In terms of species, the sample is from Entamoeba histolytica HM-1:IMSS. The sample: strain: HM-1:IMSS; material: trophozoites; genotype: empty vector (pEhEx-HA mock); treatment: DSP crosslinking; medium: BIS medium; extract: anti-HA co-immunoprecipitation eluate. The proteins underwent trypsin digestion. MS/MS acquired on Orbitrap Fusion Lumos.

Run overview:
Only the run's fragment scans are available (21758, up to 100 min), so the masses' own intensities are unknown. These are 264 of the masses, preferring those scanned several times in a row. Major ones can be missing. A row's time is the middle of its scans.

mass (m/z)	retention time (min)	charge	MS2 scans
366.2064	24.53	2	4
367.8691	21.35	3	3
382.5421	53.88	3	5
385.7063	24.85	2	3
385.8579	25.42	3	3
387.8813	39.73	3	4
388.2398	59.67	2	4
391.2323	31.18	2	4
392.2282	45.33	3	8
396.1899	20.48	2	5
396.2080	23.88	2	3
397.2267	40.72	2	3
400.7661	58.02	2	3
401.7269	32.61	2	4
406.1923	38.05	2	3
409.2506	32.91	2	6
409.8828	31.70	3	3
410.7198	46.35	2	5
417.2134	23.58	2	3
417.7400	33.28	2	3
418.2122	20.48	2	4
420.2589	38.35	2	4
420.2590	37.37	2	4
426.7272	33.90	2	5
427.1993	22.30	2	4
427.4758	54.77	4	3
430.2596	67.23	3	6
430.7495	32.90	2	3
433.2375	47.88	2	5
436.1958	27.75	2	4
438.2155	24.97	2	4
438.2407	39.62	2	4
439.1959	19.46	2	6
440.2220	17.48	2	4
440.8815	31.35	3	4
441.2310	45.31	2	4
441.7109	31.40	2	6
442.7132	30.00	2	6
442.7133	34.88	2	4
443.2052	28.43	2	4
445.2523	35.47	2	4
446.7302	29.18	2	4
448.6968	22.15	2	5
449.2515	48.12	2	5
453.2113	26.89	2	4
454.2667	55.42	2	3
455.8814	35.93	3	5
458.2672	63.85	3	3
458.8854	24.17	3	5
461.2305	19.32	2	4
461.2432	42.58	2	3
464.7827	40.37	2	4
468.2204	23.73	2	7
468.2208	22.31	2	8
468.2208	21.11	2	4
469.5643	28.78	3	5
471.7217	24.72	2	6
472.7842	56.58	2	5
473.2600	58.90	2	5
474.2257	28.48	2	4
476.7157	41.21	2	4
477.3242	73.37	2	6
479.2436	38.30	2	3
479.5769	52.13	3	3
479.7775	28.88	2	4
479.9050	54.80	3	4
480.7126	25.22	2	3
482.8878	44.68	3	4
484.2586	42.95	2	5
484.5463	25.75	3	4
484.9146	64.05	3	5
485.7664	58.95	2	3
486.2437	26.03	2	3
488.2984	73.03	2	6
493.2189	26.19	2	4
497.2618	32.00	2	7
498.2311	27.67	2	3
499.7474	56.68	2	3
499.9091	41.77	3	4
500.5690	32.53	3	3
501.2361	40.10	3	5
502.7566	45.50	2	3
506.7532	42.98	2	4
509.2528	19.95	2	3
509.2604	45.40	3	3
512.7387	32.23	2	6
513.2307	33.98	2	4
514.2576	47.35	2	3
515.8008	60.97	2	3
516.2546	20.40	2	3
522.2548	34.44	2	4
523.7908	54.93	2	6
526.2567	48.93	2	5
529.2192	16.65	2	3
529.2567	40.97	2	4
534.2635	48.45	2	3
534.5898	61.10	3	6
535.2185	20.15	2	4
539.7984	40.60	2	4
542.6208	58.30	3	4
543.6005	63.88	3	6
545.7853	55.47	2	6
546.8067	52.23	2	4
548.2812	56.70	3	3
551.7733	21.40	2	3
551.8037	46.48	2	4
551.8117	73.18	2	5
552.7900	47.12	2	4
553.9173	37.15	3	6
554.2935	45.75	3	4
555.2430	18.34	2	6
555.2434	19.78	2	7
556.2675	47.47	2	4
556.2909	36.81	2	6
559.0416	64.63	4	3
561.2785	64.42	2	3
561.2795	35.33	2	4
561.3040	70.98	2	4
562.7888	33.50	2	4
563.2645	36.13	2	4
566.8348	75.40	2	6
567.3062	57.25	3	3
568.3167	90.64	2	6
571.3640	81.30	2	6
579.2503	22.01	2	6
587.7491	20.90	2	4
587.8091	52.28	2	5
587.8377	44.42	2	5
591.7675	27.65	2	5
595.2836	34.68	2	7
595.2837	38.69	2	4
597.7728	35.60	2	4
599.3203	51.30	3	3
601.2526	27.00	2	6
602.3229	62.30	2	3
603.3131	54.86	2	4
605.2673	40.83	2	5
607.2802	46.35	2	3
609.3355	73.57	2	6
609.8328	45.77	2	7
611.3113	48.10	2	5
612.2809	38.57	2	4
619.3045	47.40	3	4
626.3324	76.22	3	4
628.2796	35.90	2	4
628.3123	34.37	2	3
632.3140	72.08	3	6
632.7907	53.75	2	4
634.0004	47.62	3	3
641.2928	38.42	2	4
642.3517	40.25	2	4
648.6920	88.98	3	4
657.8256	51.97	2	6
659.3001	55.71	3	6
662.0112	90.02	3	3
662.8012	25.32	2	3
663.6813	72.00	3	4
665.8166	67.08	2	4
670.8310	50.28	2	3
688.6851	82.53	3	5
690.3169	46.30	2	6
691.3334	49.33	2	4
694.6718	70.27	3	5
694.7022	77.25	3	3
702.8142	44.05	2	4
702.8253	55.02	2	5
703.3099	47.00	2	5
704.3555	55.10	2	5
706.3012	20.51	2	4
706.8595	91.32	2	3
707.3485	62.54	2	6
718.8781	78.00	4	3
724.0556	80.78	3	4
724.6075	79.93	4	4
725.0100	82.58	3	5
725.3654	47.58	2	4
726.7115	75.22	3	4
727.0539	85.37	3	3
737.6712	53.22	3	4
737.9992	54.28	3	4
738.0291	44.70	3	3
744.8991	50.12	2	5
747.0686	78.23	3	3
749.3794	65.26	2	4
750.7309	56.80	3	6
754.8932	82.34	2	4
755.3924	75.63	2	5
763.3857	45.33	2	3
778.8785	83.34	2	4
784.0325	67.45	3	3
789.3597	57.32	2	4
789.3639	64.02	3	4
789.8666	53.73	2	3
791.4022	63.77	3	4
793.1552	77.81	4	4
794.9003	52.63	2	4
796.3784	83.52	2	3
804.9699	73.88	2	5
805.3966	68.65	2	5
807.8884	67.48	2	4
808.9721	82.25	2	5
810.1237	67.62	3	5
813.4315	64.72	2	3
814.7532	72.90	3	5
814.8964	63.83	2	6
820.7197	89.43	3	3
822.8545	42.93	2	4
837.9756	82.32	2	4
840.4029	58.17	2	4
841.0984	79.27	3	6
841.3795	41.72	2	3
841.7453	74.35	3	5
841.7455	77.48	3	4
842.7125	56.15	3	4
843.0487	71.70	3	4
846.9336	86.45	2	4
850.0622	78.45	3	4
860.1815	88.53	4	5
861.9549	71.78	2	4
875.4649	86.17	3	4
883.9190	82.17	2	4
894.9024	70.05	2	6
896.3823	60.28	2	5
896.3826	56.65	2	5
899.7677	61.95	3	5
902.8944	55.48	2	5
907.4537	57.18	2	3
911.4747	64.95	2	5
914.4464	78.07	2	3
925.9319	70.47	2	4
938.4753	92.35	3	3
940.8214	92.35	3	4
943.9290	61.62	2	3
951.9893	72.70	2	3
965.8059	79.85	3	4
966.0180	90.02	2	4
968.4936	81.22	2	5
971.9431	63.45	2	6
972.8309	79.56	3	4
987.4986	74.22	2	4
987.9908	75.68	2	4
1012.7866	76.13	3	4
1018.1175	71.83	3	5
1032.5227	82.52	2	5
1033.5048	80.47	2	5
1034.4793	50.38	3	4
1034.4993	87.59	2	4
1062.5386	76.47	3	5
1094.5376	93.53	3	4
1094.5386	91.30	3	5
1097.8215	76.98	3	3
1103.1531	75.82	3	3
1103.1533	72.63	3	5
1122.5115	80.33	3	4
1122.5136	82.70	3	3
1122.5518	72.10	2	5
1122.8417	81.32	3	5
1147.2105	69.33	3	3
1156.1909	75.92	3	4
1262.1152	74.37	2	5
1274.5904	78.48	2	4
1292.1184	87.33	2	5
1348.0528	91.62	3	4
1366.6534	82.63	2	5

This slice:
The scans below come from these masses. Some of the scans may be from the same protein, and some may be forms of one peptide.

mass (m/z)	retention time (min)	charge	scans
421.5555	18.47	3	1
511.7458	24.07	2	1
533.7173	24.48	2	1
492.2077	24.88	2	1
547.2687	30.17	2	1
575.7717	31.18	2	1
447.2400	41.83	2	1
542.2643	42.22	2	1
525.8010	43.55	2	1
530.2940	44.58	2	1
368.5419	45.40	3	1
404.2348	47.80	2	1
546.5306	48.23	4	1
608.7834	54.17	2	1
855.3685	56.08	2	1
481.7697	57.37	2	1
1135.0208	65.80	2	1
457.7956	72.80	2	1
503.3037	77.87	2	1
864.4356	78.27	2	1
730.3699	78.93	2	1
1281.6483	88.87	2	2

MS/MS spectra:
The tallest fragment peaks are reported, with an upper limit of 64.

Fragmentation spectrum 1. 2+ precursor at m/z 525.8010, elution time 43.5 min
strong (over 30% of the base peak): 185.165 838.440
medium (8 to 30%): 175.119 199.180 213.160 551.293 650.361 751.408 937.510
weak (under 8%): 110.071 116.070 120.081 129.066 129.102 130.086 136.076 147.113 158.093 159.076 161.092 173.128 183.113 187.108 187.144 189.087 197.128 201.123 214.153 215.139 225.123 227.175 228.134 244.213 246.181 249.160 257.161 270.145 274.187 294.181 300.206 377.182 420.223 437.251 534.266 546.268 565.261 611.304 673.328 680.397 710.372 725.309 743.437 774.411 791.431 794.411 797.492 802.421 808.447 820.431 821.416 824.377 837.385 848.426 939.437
Peaks accounted for:
- 838.440: y7
- 185.165: a2
- 213.160: b2
- 551.293: y4
- 751.408: y6
- 650.361: y5
- 175.119: y1
- 937.510: y8
- 136.076: immonium Y
- 821.416: y7-NH3
- 173.128: internal TV-CO
- 437.251: y3
- 820.431: y7-H2O
- 534.266: y4-NH3
- 189.087: internal ST
- 201.123: internal TV
- 377.182: internal VNY
- 274.187: y2
- 187.108: internal VS
- 183.113: internal TV-H2O
- 257.161: y2-NH3
- 161.092: internal ST-CO
- 158.093: y1-NH3
- 420.223: y3-NH3
Peptide matches:
- LVSTVNYVR | 0.99

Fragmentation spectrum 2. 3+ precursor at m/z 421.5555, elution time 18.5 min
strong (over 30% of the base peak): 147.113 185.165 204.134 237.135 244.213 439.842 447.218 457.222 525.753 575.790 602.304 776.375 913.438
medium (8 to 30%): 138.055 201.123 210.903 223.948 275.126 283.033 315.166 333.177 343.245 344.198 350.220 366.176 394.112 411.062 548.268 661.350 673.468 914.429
Peaks accounted for:
- 913.438: y8
- 204.134: y2
- 237.135: internal VH
- 457.222: y8^2
- 776.375: y7
- 525.753: y9^2
- 185.165: a2
- 147.113: y1
- 447.218: y4
- 602.304: b5
- 315.166: y3-H2O
- 333.177: y3
- 350.220: b3
- 661.350: y6
- 548.268: y5
- 275.126: internal HH
- 366.176: internal HDI
Peptide matches:
- IVHHDITNEGK | 0.99

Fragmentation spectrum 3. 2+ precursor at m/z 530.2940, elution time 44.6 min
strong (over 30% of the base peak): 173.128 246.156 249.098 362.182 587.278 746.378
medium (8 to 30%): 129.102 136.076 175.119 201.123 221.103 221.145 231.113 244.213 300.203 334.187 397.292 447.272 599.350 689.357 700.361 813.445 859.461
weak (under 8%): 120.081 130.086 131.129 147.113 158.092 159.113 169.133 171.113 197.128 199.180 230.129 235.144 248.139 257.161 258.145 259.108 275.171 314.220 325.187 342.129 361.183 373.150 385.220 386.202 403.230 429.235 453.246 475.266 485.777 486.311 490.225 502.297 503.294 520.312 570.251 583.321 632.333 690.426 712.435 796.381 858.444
Peaks accounted for:
- 746.378: y7
- 173.128: a2
- 859.461: y8
- 201.123: b2
- 689.357: y6
- 175.119: y1
- 503.294: y4
- 632.333: y5
- 158.092: y1-NH3
Peptide matches:
- SLIGGESIQR | 0.99

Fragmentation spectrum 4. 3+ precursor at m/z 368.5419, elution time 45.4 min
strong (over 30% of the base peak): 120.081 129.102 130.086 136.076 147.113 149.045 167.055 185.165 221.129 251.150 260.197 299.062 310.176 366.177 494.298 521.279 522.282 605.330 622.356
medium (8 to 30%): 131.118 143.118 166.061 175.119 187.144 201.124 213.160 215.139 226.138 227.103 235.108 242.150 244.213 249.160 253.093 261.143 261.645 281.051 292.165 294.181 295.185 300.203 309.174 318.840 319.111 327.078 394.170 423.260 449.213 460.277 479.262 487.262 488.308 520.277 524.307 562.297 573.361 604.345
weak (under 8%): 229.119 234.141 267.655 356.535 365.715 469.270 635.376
Peaks accounted for:
- 147.113: y1
- 136.076: immonium Y
- 129.102: y1-H2O
- 310.176: y2
- 366.177: b3
- 130.086: y1-NH3
- 251.150: b2
- 479.262: b4
- 423.260: y3
- 524.307: y4
- 562.297: b5-H2O
- 292.165: y2-H2O
Peptide matches:
- LHDLTTIYK | 0.99

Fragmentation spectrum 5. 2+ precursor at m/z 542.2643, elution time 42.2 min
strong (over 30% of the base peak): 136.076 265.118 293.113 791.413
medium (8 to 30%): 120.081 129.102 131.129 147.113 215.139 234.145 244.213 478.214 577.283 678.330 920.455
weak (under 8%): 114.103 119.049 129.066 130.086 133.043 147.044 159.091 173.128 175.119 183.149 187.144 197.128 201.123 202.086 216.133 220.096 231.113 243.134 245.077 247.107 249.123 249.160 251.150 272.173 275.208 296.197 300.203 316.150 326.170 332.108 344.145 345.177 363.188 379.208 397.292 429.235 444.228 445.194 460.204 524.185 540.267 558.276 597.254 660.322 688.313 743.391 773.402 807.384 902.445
Peaks accounted for:
- 136.076: immonium Y
- 265.118: a2
- 791.413: y7
- 293.113: b2
- 678.330: y6
- 478.214: y4
- 129.102: y1-H2O
- 234.145: y2
- 577.283: y5
- 920.455: y8
- 147.113: y1
- 215.139: internal LT
- 187.144: internal LT-CO
- 363.188: y3
- 345.177: y3-H2O
- 130.086: y1-NH3
- 902.445: y8-H2O
- 773.402: y7-H2O
- 173.128: internal TV-CO
- 201.123: internal TV
- 316.150: internal TVD
- 245.077: internal DE
- 197.128: internal LT-H2O
- 216.133: y2-H2O
- 429.235: internal LTVD
- 660.322: y6-H2O
- 332.108: internal DES
- 445.194: internal TVDE
- 460.204: y4-H2O
- 243.134: internal EL
- 344.145: internal VDE
Peptide matches:
- YELTVDESK | 0.99

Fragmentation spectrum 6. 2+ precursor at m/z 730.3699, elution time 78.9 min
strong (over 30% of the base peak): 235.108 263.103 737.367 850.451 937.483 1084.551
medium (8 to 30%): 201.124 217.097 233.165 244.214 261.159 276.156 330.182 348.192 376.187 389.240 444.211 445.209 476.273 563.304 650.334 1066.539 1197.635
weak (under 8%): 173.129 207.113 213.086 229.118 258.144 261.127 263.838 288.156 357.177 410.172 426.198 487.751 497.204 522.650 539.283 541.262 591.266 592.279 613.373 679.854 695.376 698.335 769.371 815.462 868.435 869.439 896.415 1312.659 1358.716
Peaks accounted for:
- 937.483: y9
- 1084.551: y10
- 263.103: b2
- 737.367: y7
- 850.451: y8
- 235.108: a2
- 650.334: y6
- 376.187: b3
- 476.273: y4
- 233.165: internal IF-CO
- 348.192: a3
- 1197.635: y11
- 201.124: internal SL
- 261.159: internal IF
- 389.240: y3
- 276.156: y2
- 563.304: y5
- 1066.539: y10-H2O
- 258.144: y2-H2O
- 592.279: b5-H2O
- 1312.659: y12
- 173.129: internal SL-CO
- 288.156: internal SLS
Peptide matches:
- FDIFSLSSSSLEK | 0.99
Probably mixed in: DIKPEDAVM[Oxidation]LSDMVTTGFHGAELANIK/4 at m/z 730.36, with b2 229.118, b6 698.335, b7 769.371, y8 815.462, b8 868.435

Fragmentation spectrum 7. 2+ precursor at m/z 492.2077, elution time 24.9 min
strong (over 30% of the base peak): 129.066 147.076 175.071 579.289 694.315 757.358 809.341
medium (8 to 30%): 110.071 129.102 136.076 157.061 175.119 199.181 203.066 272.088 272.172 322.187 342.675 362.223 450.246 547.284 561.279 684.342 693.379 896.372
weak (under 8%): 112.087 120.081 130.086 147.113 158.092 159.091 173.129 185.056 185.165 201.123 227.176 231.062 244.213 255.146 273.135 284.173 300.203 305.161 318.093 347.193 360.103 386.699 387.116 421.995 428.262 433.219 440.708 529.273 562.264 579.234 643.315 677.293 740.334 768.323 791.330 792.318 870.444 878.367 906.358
Peaks accounted for:
- 809.341: y6
- 147.076: a2
- 694.315: y5
- 175.071: b2
- 579.289: y4
- 175.119: y1
- 322.187: y2
- 157.061: b2-H2O
- 450.246: y3
- 896.372: y7
- 203.066: internal SD
- 272.088: b3-H2O
- 561.279: y4-H2O
- 305.161: y2-NH3
- 158.092: y1-NH3
- 792.318: y6-NH3
- 791.330: y6-H2O
- 120.081: immonium F
- 878.367: y7-H2O
- 231.062: internal DD
- 185.056: internal SD-H2O
- 112.087: immonium R-NH3
- 318.093: internal SDD
- 677.293: y5-NH3
- 433.219: y3-NH3
- 360.103: internal DDE
- 387.116: b4-H2O
- 562.264: y4-NH3
Peptide matches:
- SSDDEQFR | 0.99
Probably mixed in: LINNQEPR/2 at m/z 492.27, with b2 227.176, y2 272.172, y4 529.273, y5 643.315, y6 757.358, y7 870.444

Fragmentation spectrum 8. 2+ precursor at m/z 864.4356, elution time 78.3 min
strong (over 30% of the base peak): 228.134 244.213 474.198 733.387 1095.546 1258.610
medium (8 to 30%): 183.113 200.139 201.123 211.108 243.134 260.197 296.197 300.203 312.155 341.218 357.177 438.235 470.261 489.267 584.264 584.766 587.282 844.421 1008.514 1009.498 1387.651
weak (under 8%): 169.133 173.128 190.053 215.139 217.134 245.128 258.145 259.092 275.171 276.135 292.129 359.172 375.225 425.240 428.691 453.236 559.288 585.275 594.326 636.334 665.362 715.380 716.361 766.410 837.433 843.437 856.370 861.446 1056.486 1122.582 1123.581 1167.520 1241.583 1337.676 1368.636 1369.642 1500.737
Peaks accounted for:
- 228.134: b2
- 733.387: y6
- 1258.610: y10
- 1095.546: y9
- 474.198: internal PFND
- 341.218: b3
- 1387.651: y11
- 1008.514: y8
- 844.421: y7-NH3
- 200.139: a2
- 243.134: internal LE
- 357.177: internal NLE
- 211.108: b2-NH3
- 489.267: y4
- 260.197: y2
- 587.282: internal PFNDI
- 470.261: b4
- 215.139: internal LE-CO
- 1500.737: y12
- 1369.642: y11-H2O
- 716.361: y6-NH3
- 217.134: internal PF-CO
- 861.446: y7
- 843.437: y7-H2O
- 245.128: internal PF
- 1241.583: y10-NH3
- 453.236: b4-NH3
- 375.225: y3
- 276.135: internal FQ
- 715.380: y6-H2O
- 636.334: y5
- 359.172: internal PFN
Peptide matches:
- LNLEYSFQPFNDIK | 0.99

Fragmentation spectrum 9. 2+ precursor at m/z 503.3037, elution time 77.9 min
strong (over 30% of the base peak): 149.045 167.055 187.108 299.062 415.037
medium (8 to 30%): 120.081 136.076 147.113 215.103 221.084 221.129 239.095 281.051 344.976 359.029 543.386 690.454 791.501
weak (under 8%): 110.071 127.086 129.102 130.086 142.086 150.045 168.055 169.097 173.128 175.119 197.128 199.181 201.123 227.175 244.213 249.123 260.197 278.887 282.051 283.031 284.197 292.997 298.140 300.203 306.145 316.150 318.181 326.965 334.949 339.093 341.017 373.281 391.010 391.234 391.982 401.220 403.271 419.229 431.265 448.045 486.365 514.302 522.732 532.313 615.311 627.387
Peaks accounted for:
- 187.108: a2
- 791.501: y7
- 215.103: b2
- 543.386: y5
- 690.454: y6
- 120.081: immonium F
- 147.113: y1
- 260.197: y2
- 129.102: y1-H2O
- 284.197: internal GLL
- 419.229: internal TFGL
- 373.281: y3
- 306.145: internal TFG
- 318.181: internal FGL
- 130.086: y1-NH3
- 298.140: b3-H2O
- 316.150: b3
- 431.265: internal FGLL
- 486.365: y4
- 615.311: b6-H2O
Peptide matches:
- DVTFGLLLK | 0.99

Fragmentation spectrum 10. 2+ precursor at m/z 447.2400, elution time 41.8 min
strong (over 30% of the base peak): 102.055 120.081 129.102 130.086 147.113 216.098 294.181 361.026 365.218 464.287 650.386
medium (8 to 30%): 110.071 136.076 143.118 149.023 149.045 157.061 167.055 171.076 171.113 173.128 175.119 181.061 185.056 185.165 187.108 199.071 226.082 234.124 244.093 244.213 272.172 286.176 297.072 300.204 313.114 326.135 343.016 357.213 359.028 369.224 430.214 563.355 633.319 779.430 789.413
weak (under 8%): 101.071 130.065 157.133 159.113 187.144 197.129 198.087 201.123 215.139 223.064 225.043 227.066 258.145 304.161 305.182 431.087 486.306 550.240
Peaks accounted for:
- 120.081: immonium F
- 650.386: y6
- 365.218: y3
- 147.113: y1
- 129.102: y1-H2O
- 216.098: a2
- 464.287: y4
- 294.181: y2
- 102.055: immonium E
- 130.086: y1-NH3
- 563.355: y5
- 244.093: b2
- 226.082: b2-H2O
- 286.176: internal SVV
- 357.213: internal SVVA
- 779.430: y7
- 313.114: b3-H2O
- 227.066: b2-NH3
Peptide matches:
- NESVVAFK | 0.99

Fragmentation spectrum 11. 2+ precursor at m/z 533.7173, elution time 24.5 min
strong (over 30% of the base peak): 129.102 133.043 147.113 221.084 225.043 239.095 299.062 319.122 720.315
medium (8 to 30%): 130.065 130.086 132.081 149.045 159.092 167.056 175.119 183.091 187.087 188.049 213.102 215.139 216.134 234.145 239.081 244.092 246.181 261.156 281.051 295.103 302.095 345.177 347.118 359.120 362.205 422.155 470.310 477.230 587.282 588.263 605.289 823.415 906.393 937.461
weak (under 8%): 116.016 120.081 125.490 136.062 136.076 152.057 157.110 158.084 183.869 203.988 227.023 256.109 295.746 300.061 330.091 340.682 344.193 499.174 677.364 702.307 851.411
Peaks accounted for:
- 319.122: a2
- 720.315: y6
- 129.102: y1-H2O
- 133.043: a1
- 147.113: y1
- 906.393: y7
- 345.177: y3-NH3
- 234.145: y2
- 605.289: y5
- 588.263: y5-NH3
- 244.092: internal DQ
- 347.118: b2
- 130.086: y1-NH3
- 477.230: y4
- 159.092: immonium W
- 216.134: y2-H2O
- 362.205: y3
- 587.282: y5-H2O
- 359.120: internal DQD
- 344.193: y3-H2O
- 702.307: y6-H2O
Peptide matches:
- C[Carbamidomethyl]WDQDQSK | 0.99

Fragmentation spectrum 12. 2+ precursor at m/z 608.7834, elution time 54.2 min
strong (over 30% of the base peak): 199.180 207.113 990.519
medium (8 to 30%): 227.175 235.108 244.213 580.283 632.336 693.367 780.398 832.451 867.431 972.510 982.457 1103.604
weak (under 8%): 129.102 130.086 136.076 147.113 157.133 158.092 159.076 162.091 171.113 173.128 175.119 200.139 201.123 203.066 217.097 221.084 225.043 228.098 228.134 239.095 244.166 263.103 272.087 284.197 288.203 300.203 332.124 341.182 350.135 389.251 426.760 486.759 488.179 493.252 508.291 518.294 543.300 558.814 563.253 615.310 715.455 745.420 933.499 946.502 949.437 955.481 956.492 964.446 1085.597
Peaks accounted for:
- 207.113: a2
- 982.457: y9
- 580.283: y5
- 867.431: y8
- 235.108: b2
- 693.367: y6
- 780.398: y7
- 175.119: y1
- 350.135: b3
- 493.252: y4
- 964.446: y9-H2O
- 332.124: b3-H2O
- 217.097: b2-H2O
- 158.092: y1-NH3
- 563.253: y5-NH3
Peptide matches:
- SFDSSISGNFR | 0.99
Probably mixed in: IIGTSLNETLR/2 at m/z 608.85, with b2 227.175, b3 284.197, y2 288.203, y3 389.251, y4 518.294, y5 632.336, y6 745.420, y7 832.451, y8 933.499, y9 990.519, y10 1103.604

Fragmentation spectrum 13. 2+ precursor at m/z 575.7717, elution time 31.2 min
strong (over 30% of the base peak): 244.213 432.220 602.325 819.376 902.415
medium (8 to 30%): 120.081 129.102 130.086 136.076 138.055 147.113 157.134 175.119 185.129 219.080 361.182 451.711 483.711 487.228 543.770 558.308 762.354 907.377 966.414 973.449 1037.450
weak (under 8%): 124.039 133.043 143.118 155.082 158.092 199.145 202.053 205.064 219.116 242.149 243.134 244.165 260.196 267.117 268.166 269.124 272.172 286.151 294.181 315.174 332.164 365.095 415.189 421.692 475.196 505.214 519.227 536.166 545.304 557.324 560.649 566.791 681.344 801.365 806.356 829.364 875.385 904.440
Peaks accounted for:
- 819.376: y8
- 602.325: y6
- 432.220: y4
- 902.415: y9-CH4SO
- 175.119: y1
- 185.129: b2
- 157.134: a2
- 762.354: y7
- 451.711: y9-CH4SO^2
- 973.449: y10-CH4SO
- 361.182: y3
- 966.414: y9
- 1037.450: y10
- 483.711: y9^2
- 543.770: precursor-CH4SO^2
- 487.228: y10-CH4SO^2
- 219.080: internal AM[Oxidation]
- 545.304: y5
- 332.164: b3
- 415.189: y4-NH3
- 133.043: immonium C(cam)
- 242.149: internal GIA
- 205.064: internal M[Oxidation]G
- 365.095: internal M[Oxidation]GC[Carbamidomethyl]
- 519.227: y10^2
- 475.196: y9-NH3^2
- 829.364: b9-H2O
- 158.092: y1-NH3
- 801.365: y8-H2O
- 286.151: y2-H2O
- 268.166: b3-CH4SO
Peptide matches:
- IAM[Oxidation]GC[Carbamidomethyl]GIAGER | 0.99

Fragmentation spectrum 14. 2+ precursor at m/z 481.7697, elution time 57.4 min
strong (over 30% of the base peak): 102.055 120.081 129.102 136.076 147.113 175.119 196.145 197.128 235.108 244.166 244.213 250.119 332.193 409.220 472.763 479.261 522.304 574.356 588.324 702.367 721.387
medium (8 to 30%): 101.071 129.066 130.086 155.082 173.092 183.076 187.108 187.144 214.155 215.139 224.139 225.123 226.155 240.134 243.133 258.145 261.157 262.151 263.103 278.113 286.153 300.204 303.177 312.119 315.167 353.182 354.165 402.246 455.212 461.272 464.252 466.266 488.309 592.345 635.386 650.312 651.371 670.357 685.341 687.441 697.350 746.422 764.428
Peaks accounted for:
- 129.102: y1-H2O
- 120.081: immonium F
- 102.055: immonium E
- 472.763: precursor-H2O^2
- 479.261: y4
- 147.113: y1
- 332.193: y3
- 721.387: y6
- 130.086: y1-NH3
- 214.155: a2
- 592.345: y5
- 225.123: b2-NH3
- 101.071: a1
- 224.139: b2-H2O
- 354.165: b3-NH3
- 466.266: b4-H2O
- 258.145: y2-NH3
- 353.182: b3-H2O
- 315.167: y3-NH3
- 670.357: b6-H2O
- 240.134: y4^2
Peptide matches:
- QLELFGQK | 0.98

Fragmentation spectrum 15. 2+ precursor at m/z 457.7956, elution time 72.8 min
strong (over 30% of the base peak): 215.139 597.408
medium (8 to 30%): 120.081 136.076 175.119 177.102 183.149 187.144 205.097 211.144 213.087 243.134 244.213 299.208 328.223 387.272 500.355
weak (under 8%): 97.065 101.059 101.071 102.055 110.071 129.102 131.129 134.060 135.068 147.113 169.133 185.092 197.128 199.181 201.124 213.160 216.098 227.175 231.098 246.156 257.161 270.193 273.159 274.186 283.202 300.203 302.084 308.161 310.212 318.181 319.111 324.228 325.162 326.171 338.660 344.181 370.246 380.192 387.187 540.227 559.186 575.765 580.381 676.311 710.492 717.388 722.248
Peaks accounted for:
- 597.408: y5
- 299.208: y5^2
- 177.102: a2
- 205.097: b2
- 120.081: immonium F
- 500.355: y4
- 387.272: y3
- 175.119: y1
- 211.144: internal IP
- 183.149: internal IP-CO
- 710.492: y6
- 324.228: internal IPL
- 580.381: y5-NH3
- 199.181: internal LI-CO
- 227.175: internal LI
- 274.186: y2
- 370.246: y3-NH3
- 257.161: y2-NH3
- 213.160: internal IV
- 318.181: b3
Peptide matches:
- GFIPLIVR | 0.99

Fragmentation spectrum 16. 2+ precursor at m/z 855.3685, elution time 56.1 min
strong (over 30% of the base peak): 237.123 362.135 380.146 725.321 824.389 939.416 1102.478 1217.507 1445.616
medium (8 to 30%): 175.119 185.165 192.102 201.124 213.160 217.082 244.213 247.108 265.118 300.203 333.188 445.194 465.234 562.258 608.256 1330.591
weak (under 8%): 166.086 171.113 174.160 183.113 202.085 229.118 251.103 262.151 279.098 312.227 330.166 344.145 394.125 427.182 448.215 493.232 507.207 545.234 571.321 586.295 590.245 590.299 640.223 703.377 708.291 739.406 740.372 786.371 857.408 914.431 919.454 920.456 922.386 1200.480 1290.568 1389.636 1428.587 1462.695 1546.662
Peaks accounted for:
- 1217.507: y10
- 1102.478: y9
- 939.416: y8
- 380.146: b3
- 725.321: y6
- 824.389: y7
- 1445.616: y12
- 237.123: a2
- 362.135: b3-H2O
- 333.188: y3
- 265.118: b2
- 201.124: internal DI-CO
- 1330.591: y11
- 175.119: y1
- 562.258: y5
- 247.108: b2-H2O
- 465.234: a4
- 445.194: internal TDID
- 608.256: b5
- 217.082: internal TD
- 344.145: internal DID
- 229.118: internal DI
- 1546.662: y13
- 448.215: y4
- 394.125: internal DYD
- 279.098: internal DY
- 262.151: y2
- 1200.480: y10-NH3
- 590.245: b5-H2O
- 251.103: internal DY-CO
- 922.386: y8-NH3
- 507.207: internal DIDY
- 1428.587: y12-NH3
- 708.291: y6-NH3
- 330.166: internal TDI
- 493.232: b4
- 545.234: y5-NH3
Peptide matches:
- YTDIDYDVYNDASR | 0.99

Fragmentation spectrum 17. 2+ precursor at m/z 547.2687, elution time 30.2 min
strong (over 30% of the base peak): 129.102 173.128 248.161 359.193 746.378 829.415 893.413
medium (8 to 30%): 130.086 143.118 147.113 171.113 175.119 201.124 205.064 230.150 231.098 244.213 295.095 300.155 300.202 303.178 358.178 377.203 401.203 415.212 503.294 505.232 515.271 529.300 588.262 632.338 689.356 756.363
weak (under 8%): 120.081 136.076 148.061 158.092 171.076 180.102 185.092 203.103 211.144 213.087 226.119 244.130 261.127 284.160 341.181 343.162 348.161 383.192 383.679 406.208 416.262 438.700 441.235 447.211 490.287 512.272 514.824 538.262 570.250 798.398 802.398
Peaks accounted for:
- 746.378: y7
- 173.128: a2
- 829.415: y8-CH4SO
- 893.413: y8
- 415.212: y8-CH4SO^2
- 201.124: b2
- 503.294: y4
- 175.119: y1
- 689.356: y6
- 515.271: precursor-CH4SO^2
- 303.178: y2
- 632.338: y5
- 416.262: y3
- 447.211: y8^2
- 348.161: b3
- 284.160: b3-CH4SO
- 341.181: b4-CH4SO
- 438.700: y8-NH3^2
- 158.092: y1-NH3
- 538.262: precursor-H2O^2
Peptide matches:
- SLM[Oxidation]GGESIQR | 0.99

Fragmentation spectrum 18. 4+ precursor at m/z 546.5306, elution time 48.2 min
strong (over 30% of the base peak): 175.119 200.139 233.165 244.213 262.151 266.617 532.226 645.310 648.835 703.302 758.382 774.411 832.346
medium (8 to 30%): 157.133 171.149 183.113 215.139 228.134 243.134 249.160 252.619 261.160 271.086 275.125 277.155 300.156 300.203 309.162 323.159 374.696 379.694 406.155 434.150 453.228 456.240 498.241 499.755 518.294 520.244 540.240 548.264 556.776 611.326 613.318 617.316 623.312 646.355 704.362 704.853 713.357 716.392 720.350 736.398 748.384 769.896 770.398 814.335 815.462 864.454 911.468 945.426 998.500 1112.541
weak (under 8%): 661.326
Peaks accounted for:
- 645.310: b5
- 532.226: b4
- 200.139: internal LN-CO
- 648.835: y11^2
- 266.617: b4^2
- 774.411: y6
- 175.119: y1
- 323.159: b5^2
- 713.357: y12^2
- 275.125: b2
- 556.776: y9^2
- 456.240: y7^2
- 911.468: y7
- 613.318: y10^2
- 228.134: internal LN
- 243.134: internal EL
- 998.500: y8
- 646.355: y5
- 1112.541: y9
- 215.139: internal TI
- 499.755: y8^2
- 518.294: y4
- 548.264: y9-NH3^2
- 770.398: y13^2 M+1
- 617.316: a5
- 769.896: y13^2
Peptide matches:
- HHQELLEALNSHQQTIER | 0.99

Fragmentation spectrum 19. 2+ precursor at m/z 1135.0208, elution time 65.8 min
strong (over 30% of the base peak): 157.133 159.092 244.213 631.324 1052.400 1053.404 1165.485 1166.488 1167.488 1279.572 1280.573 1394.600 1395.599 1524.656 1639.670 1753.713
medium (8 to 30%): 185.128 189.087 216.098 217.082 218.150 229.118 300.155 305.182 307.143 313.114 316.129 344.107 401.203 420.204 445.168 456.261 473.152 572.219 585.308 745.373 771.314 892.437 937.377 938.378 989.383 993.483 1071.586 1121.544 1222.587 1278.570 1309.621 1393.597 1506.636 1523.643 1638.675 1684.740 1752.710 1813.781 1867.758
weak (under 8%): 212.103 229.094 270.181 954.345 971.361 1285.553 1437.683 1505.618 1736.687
Peaks accounted for:
- 631.324: y5
- 159.092: immonium W
- 307.143: y2
- 1309.621: y11
- 745.373: y6
- 1684.740: y14
- 993.483: y8
- 1813.781: y15
- 1222.587: y10
- 892.437: y7
- 456.261: b4
- 1121.544: y9
- 585.308: b5
- 1437.683: y12
- 270.181: b3
Peptide matches:
- VGLWEC[Carbamidomethyl]SQSTQTFNPNIC[Carbamidomethyl]K | 0.99

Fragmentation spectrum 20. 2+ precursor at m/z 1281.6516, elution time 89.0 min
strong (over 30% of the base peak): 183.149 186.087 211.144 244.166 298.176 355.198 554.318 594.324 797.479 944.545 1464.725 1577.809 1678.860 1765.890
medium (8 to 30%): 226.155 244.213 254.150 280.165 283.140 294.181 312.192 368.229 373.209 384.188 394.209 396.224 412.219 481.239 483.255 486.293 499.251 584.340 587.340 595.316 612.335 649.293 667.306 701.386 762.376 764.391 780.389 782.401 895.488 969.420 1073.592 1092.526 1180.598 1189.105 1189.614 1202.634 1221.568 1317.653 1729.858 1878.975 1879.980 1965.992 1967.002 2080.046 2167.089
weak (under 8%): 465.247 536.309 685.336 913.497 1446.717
Peaks accounted for:
- 1464.725: y12
- 797.479: y7
- 1765.890: y15
- 244.166: y2
- 183.149: internal PL-CO
- 211.144: internal PL
- 186.087: b2
- 298.176: internal PLS
- 944.545: y8
- 1678.860: y14
- 1577.809: y13
- 554.318: internal PLTLE
- 355.198: y3-H2O
- 412.219: internal PLSN
- 587.340: y5
- 1317.653: y11
- 1879.980: y16 M+1
- 283.140: b3
- 1189.614: y21^2 M+1
- 499.251: internal PLSNS
- 1202.634: y10
- 1967.002: y17 M+1
- 2167.089: y19
- 1965.992: y17
- 612.335: internal PLSNSI
- 1878.975: y16
- 294.181: internal PLT-H2O
- 1189.105: y21^2
- 1073.592: y9
- 280.165: internal PLS-H2O
- 2080.046: y18
- 780.389: b8-NH3
- 483.255: b5
- 396.224: b4
- 1180.598: y21-NH3^2
- 486.293: y4
- 373.209: y3
- 312.192: internal PLT
- 368.229: a4
- 667.306: b7-NH3
- 226.155: y2-H2O
- 465.247: b5-H2O
- 1446.717: y12-H2O
Peptide matches:
- GQPLSNSISTIFDEEFPLTLEPK | 0.99

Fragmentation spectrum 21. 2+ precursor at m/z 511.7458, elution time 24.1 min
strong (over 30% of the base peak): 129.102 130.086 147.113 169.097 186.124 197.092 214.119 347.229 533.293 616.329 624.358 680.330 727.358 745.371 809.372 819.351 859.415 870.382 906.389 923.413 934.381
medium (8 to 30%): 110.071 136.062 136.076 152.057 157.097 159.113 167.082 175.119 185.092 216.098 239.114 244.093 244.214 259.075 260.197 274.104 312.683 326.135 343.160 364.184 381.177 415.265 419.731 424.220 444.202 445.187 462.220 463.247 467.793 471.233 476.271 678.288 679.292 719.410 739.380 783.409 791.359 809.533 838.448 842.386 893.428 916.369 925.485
Peaks accounted for:
- 533.293: y5
- 745.371: y7-CH4SO
- 147.113: y1
- 923.413: y8
- 859.415: y8-CH4SO
- 214.119: b2
- 809.372: y7
- 129.102: y1-H2O
- 680.330: y6
- 347.229: y3
- 197.092: b2-NH3
- 616.329: y6-CH4SO
- 130.086: y1-NH3
- 186.124: a2
- 906.389: y8-NH3
- 244.093: internal NE
- 791.359: y7-H2O
- 343.160: b3
- 476.271: y4
- 260.197: y2
- 216.098: internal NE-CO
- 274.104: internal GES
- 326.135: b3-NH3
Peptide matches:
- VNEM[Oxidation]GESLK | 0.99

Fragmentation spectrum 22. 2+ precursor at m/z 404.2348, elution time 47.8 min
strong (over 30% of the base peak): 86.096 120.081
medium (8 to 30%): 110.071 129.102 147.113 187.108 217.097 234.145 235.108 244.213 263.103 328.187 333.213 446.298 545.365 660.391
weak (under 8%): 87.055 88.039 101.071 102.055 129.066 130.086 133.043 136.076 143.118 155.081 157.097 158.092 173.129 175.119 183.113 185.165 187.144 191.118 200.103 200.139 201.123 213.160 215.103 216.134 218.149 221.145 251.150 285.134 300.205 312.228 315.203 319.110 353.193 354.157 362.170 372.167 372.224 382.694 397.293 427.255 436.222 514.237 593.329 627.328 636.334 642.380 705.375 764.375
Peaks accounted for:
- 120.081: immonium F
- 86.096: immonium L/I
- 234.145: y2
- 333.213: y3
- 263.103: b2
- 660.391: y6
- 545.365: y5
- 235.108: a2
- 147.113: y1
- 129.102: y1-H2O
- 446.298: y4
- 328.187: internal DVI
- 187.108: internal VS
- 213.160: internal VI
- 215.103: internal DV
- 130.086: y1-NH3
- 185.165: internal VI-CO
- 216.134: y2-H2O
- 362.170: b3
- 427.255: internal DVIV
- 312.228: internal VIV
- 642.380: y6-H2O
- 315.203: y3-H2O
- 88.039: immonium D
Peptide matches:
- FDVIVSK | 0.99

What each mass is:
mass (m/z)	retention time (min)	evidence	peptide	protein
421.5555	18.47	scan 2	IVHHDITNEGK	Protein kinase, putative (C4LVM3)
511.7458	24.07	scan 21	VNEM[Oxidation]GESLK	TLDc domain-containing protein (C4M9M1)
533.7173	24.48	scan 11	C[Carbamidomethyl]WDQDQSK	Protein kinase, putative (C4LVM3)
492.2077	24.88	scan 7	SSDDEQFR	Protein kinase, putative (C4LVM3)
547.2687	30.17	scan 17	SLM[Oxidation]GGESIQR	a variant or close relative of Protein kinase, putative (C4LVM3)
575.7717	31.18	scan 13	IAM[Oxidation]GC[Carbamidomethyl]GIAGER	TLDc domain-containing protein (C4M9M1)
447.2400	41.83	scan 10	NESVVAFK	Protein kinase, putative (C4LVM3)
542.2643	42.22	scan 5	YELTVDESK	Protein kinase, putative (C4LVM3)
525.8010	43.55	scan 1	LVSTVNYVR	Wntless-like transmembrane domain-containing protein (C4LZF3)
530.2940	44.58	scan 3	SLIGGESIQR	Protein kinase, putative (C4LVM3)
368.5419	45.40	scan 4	LHDLTTIYK	Protein kinase, putative (C4LVM3)
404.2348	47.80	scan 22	FDVIVSK	Protein kinase, putative (C4LVM3)
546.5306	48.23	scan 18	HHQELLEALNSHQQTIER	TLDc domain-containing protein (C4M9M1)
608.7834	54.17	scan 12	SFDSSISGNFR	TLDc domain-containing protein (C4M9M1)
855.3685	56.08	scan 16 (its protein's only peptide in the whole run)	YTDIDYDVYNDASR	GPI mannosyltransferase 1 (C4M7V9) (rests on one peptide)
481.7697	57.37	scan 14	QLELFGQK	TLDc domain-containing protein (C4M9M1)
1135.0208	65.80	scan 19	VGLWEC[Carbamidomethyl]SQSTQTFNPNIC[Carbamidomethyl]K	Wntless-like transmembrane domain-containing protein (C4LZF3)
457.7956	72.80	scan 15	GFIPLIVR	Wntless-like transmembrane domain-containing protein (C4LZF3)
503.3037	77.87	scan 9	DVTFGLLLK	Wntless-like transmembrane domain-containing protein (C4LZF3)
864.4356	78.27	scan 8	LNLEYSFQPFNDIK	Wntless-like transmembrane domain-containing protein (C4LZF3)
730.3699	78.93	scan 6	FDIFSLSSSSLEK	Wntless-like transmembrane domain-containing protein (C4LZF3)
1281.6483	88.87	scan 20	GQPLSNSISTIFDEEFPLTLEPK	Protein kinase, putative (C4LVM3)

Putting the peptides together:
- Scans 1, 6, 8, 9, 15 and 19: 6 peptides of Wntless-like transmembrane domain-containing protein (EHI_137920, C4LZF3). These scans cover residues 53-71, 103-111, 126-148, 183-195 and 313-320 of its 496 residues.
- Scans 2, 3, 4, 5, 7, 10, 11, 17, 20 and 22: 10 peptides of Protein kinase, putative (EHI_103810, C4LVM3) or of its close relatives.
- Scans 12, 13, 14, 18 and 21: 5 peptides of TLDc domain-containing protein (EHI_112820, C4M9M1). These scans cover residues 10-26, 52-69, 76-86 and 225-235 of its 260 residues.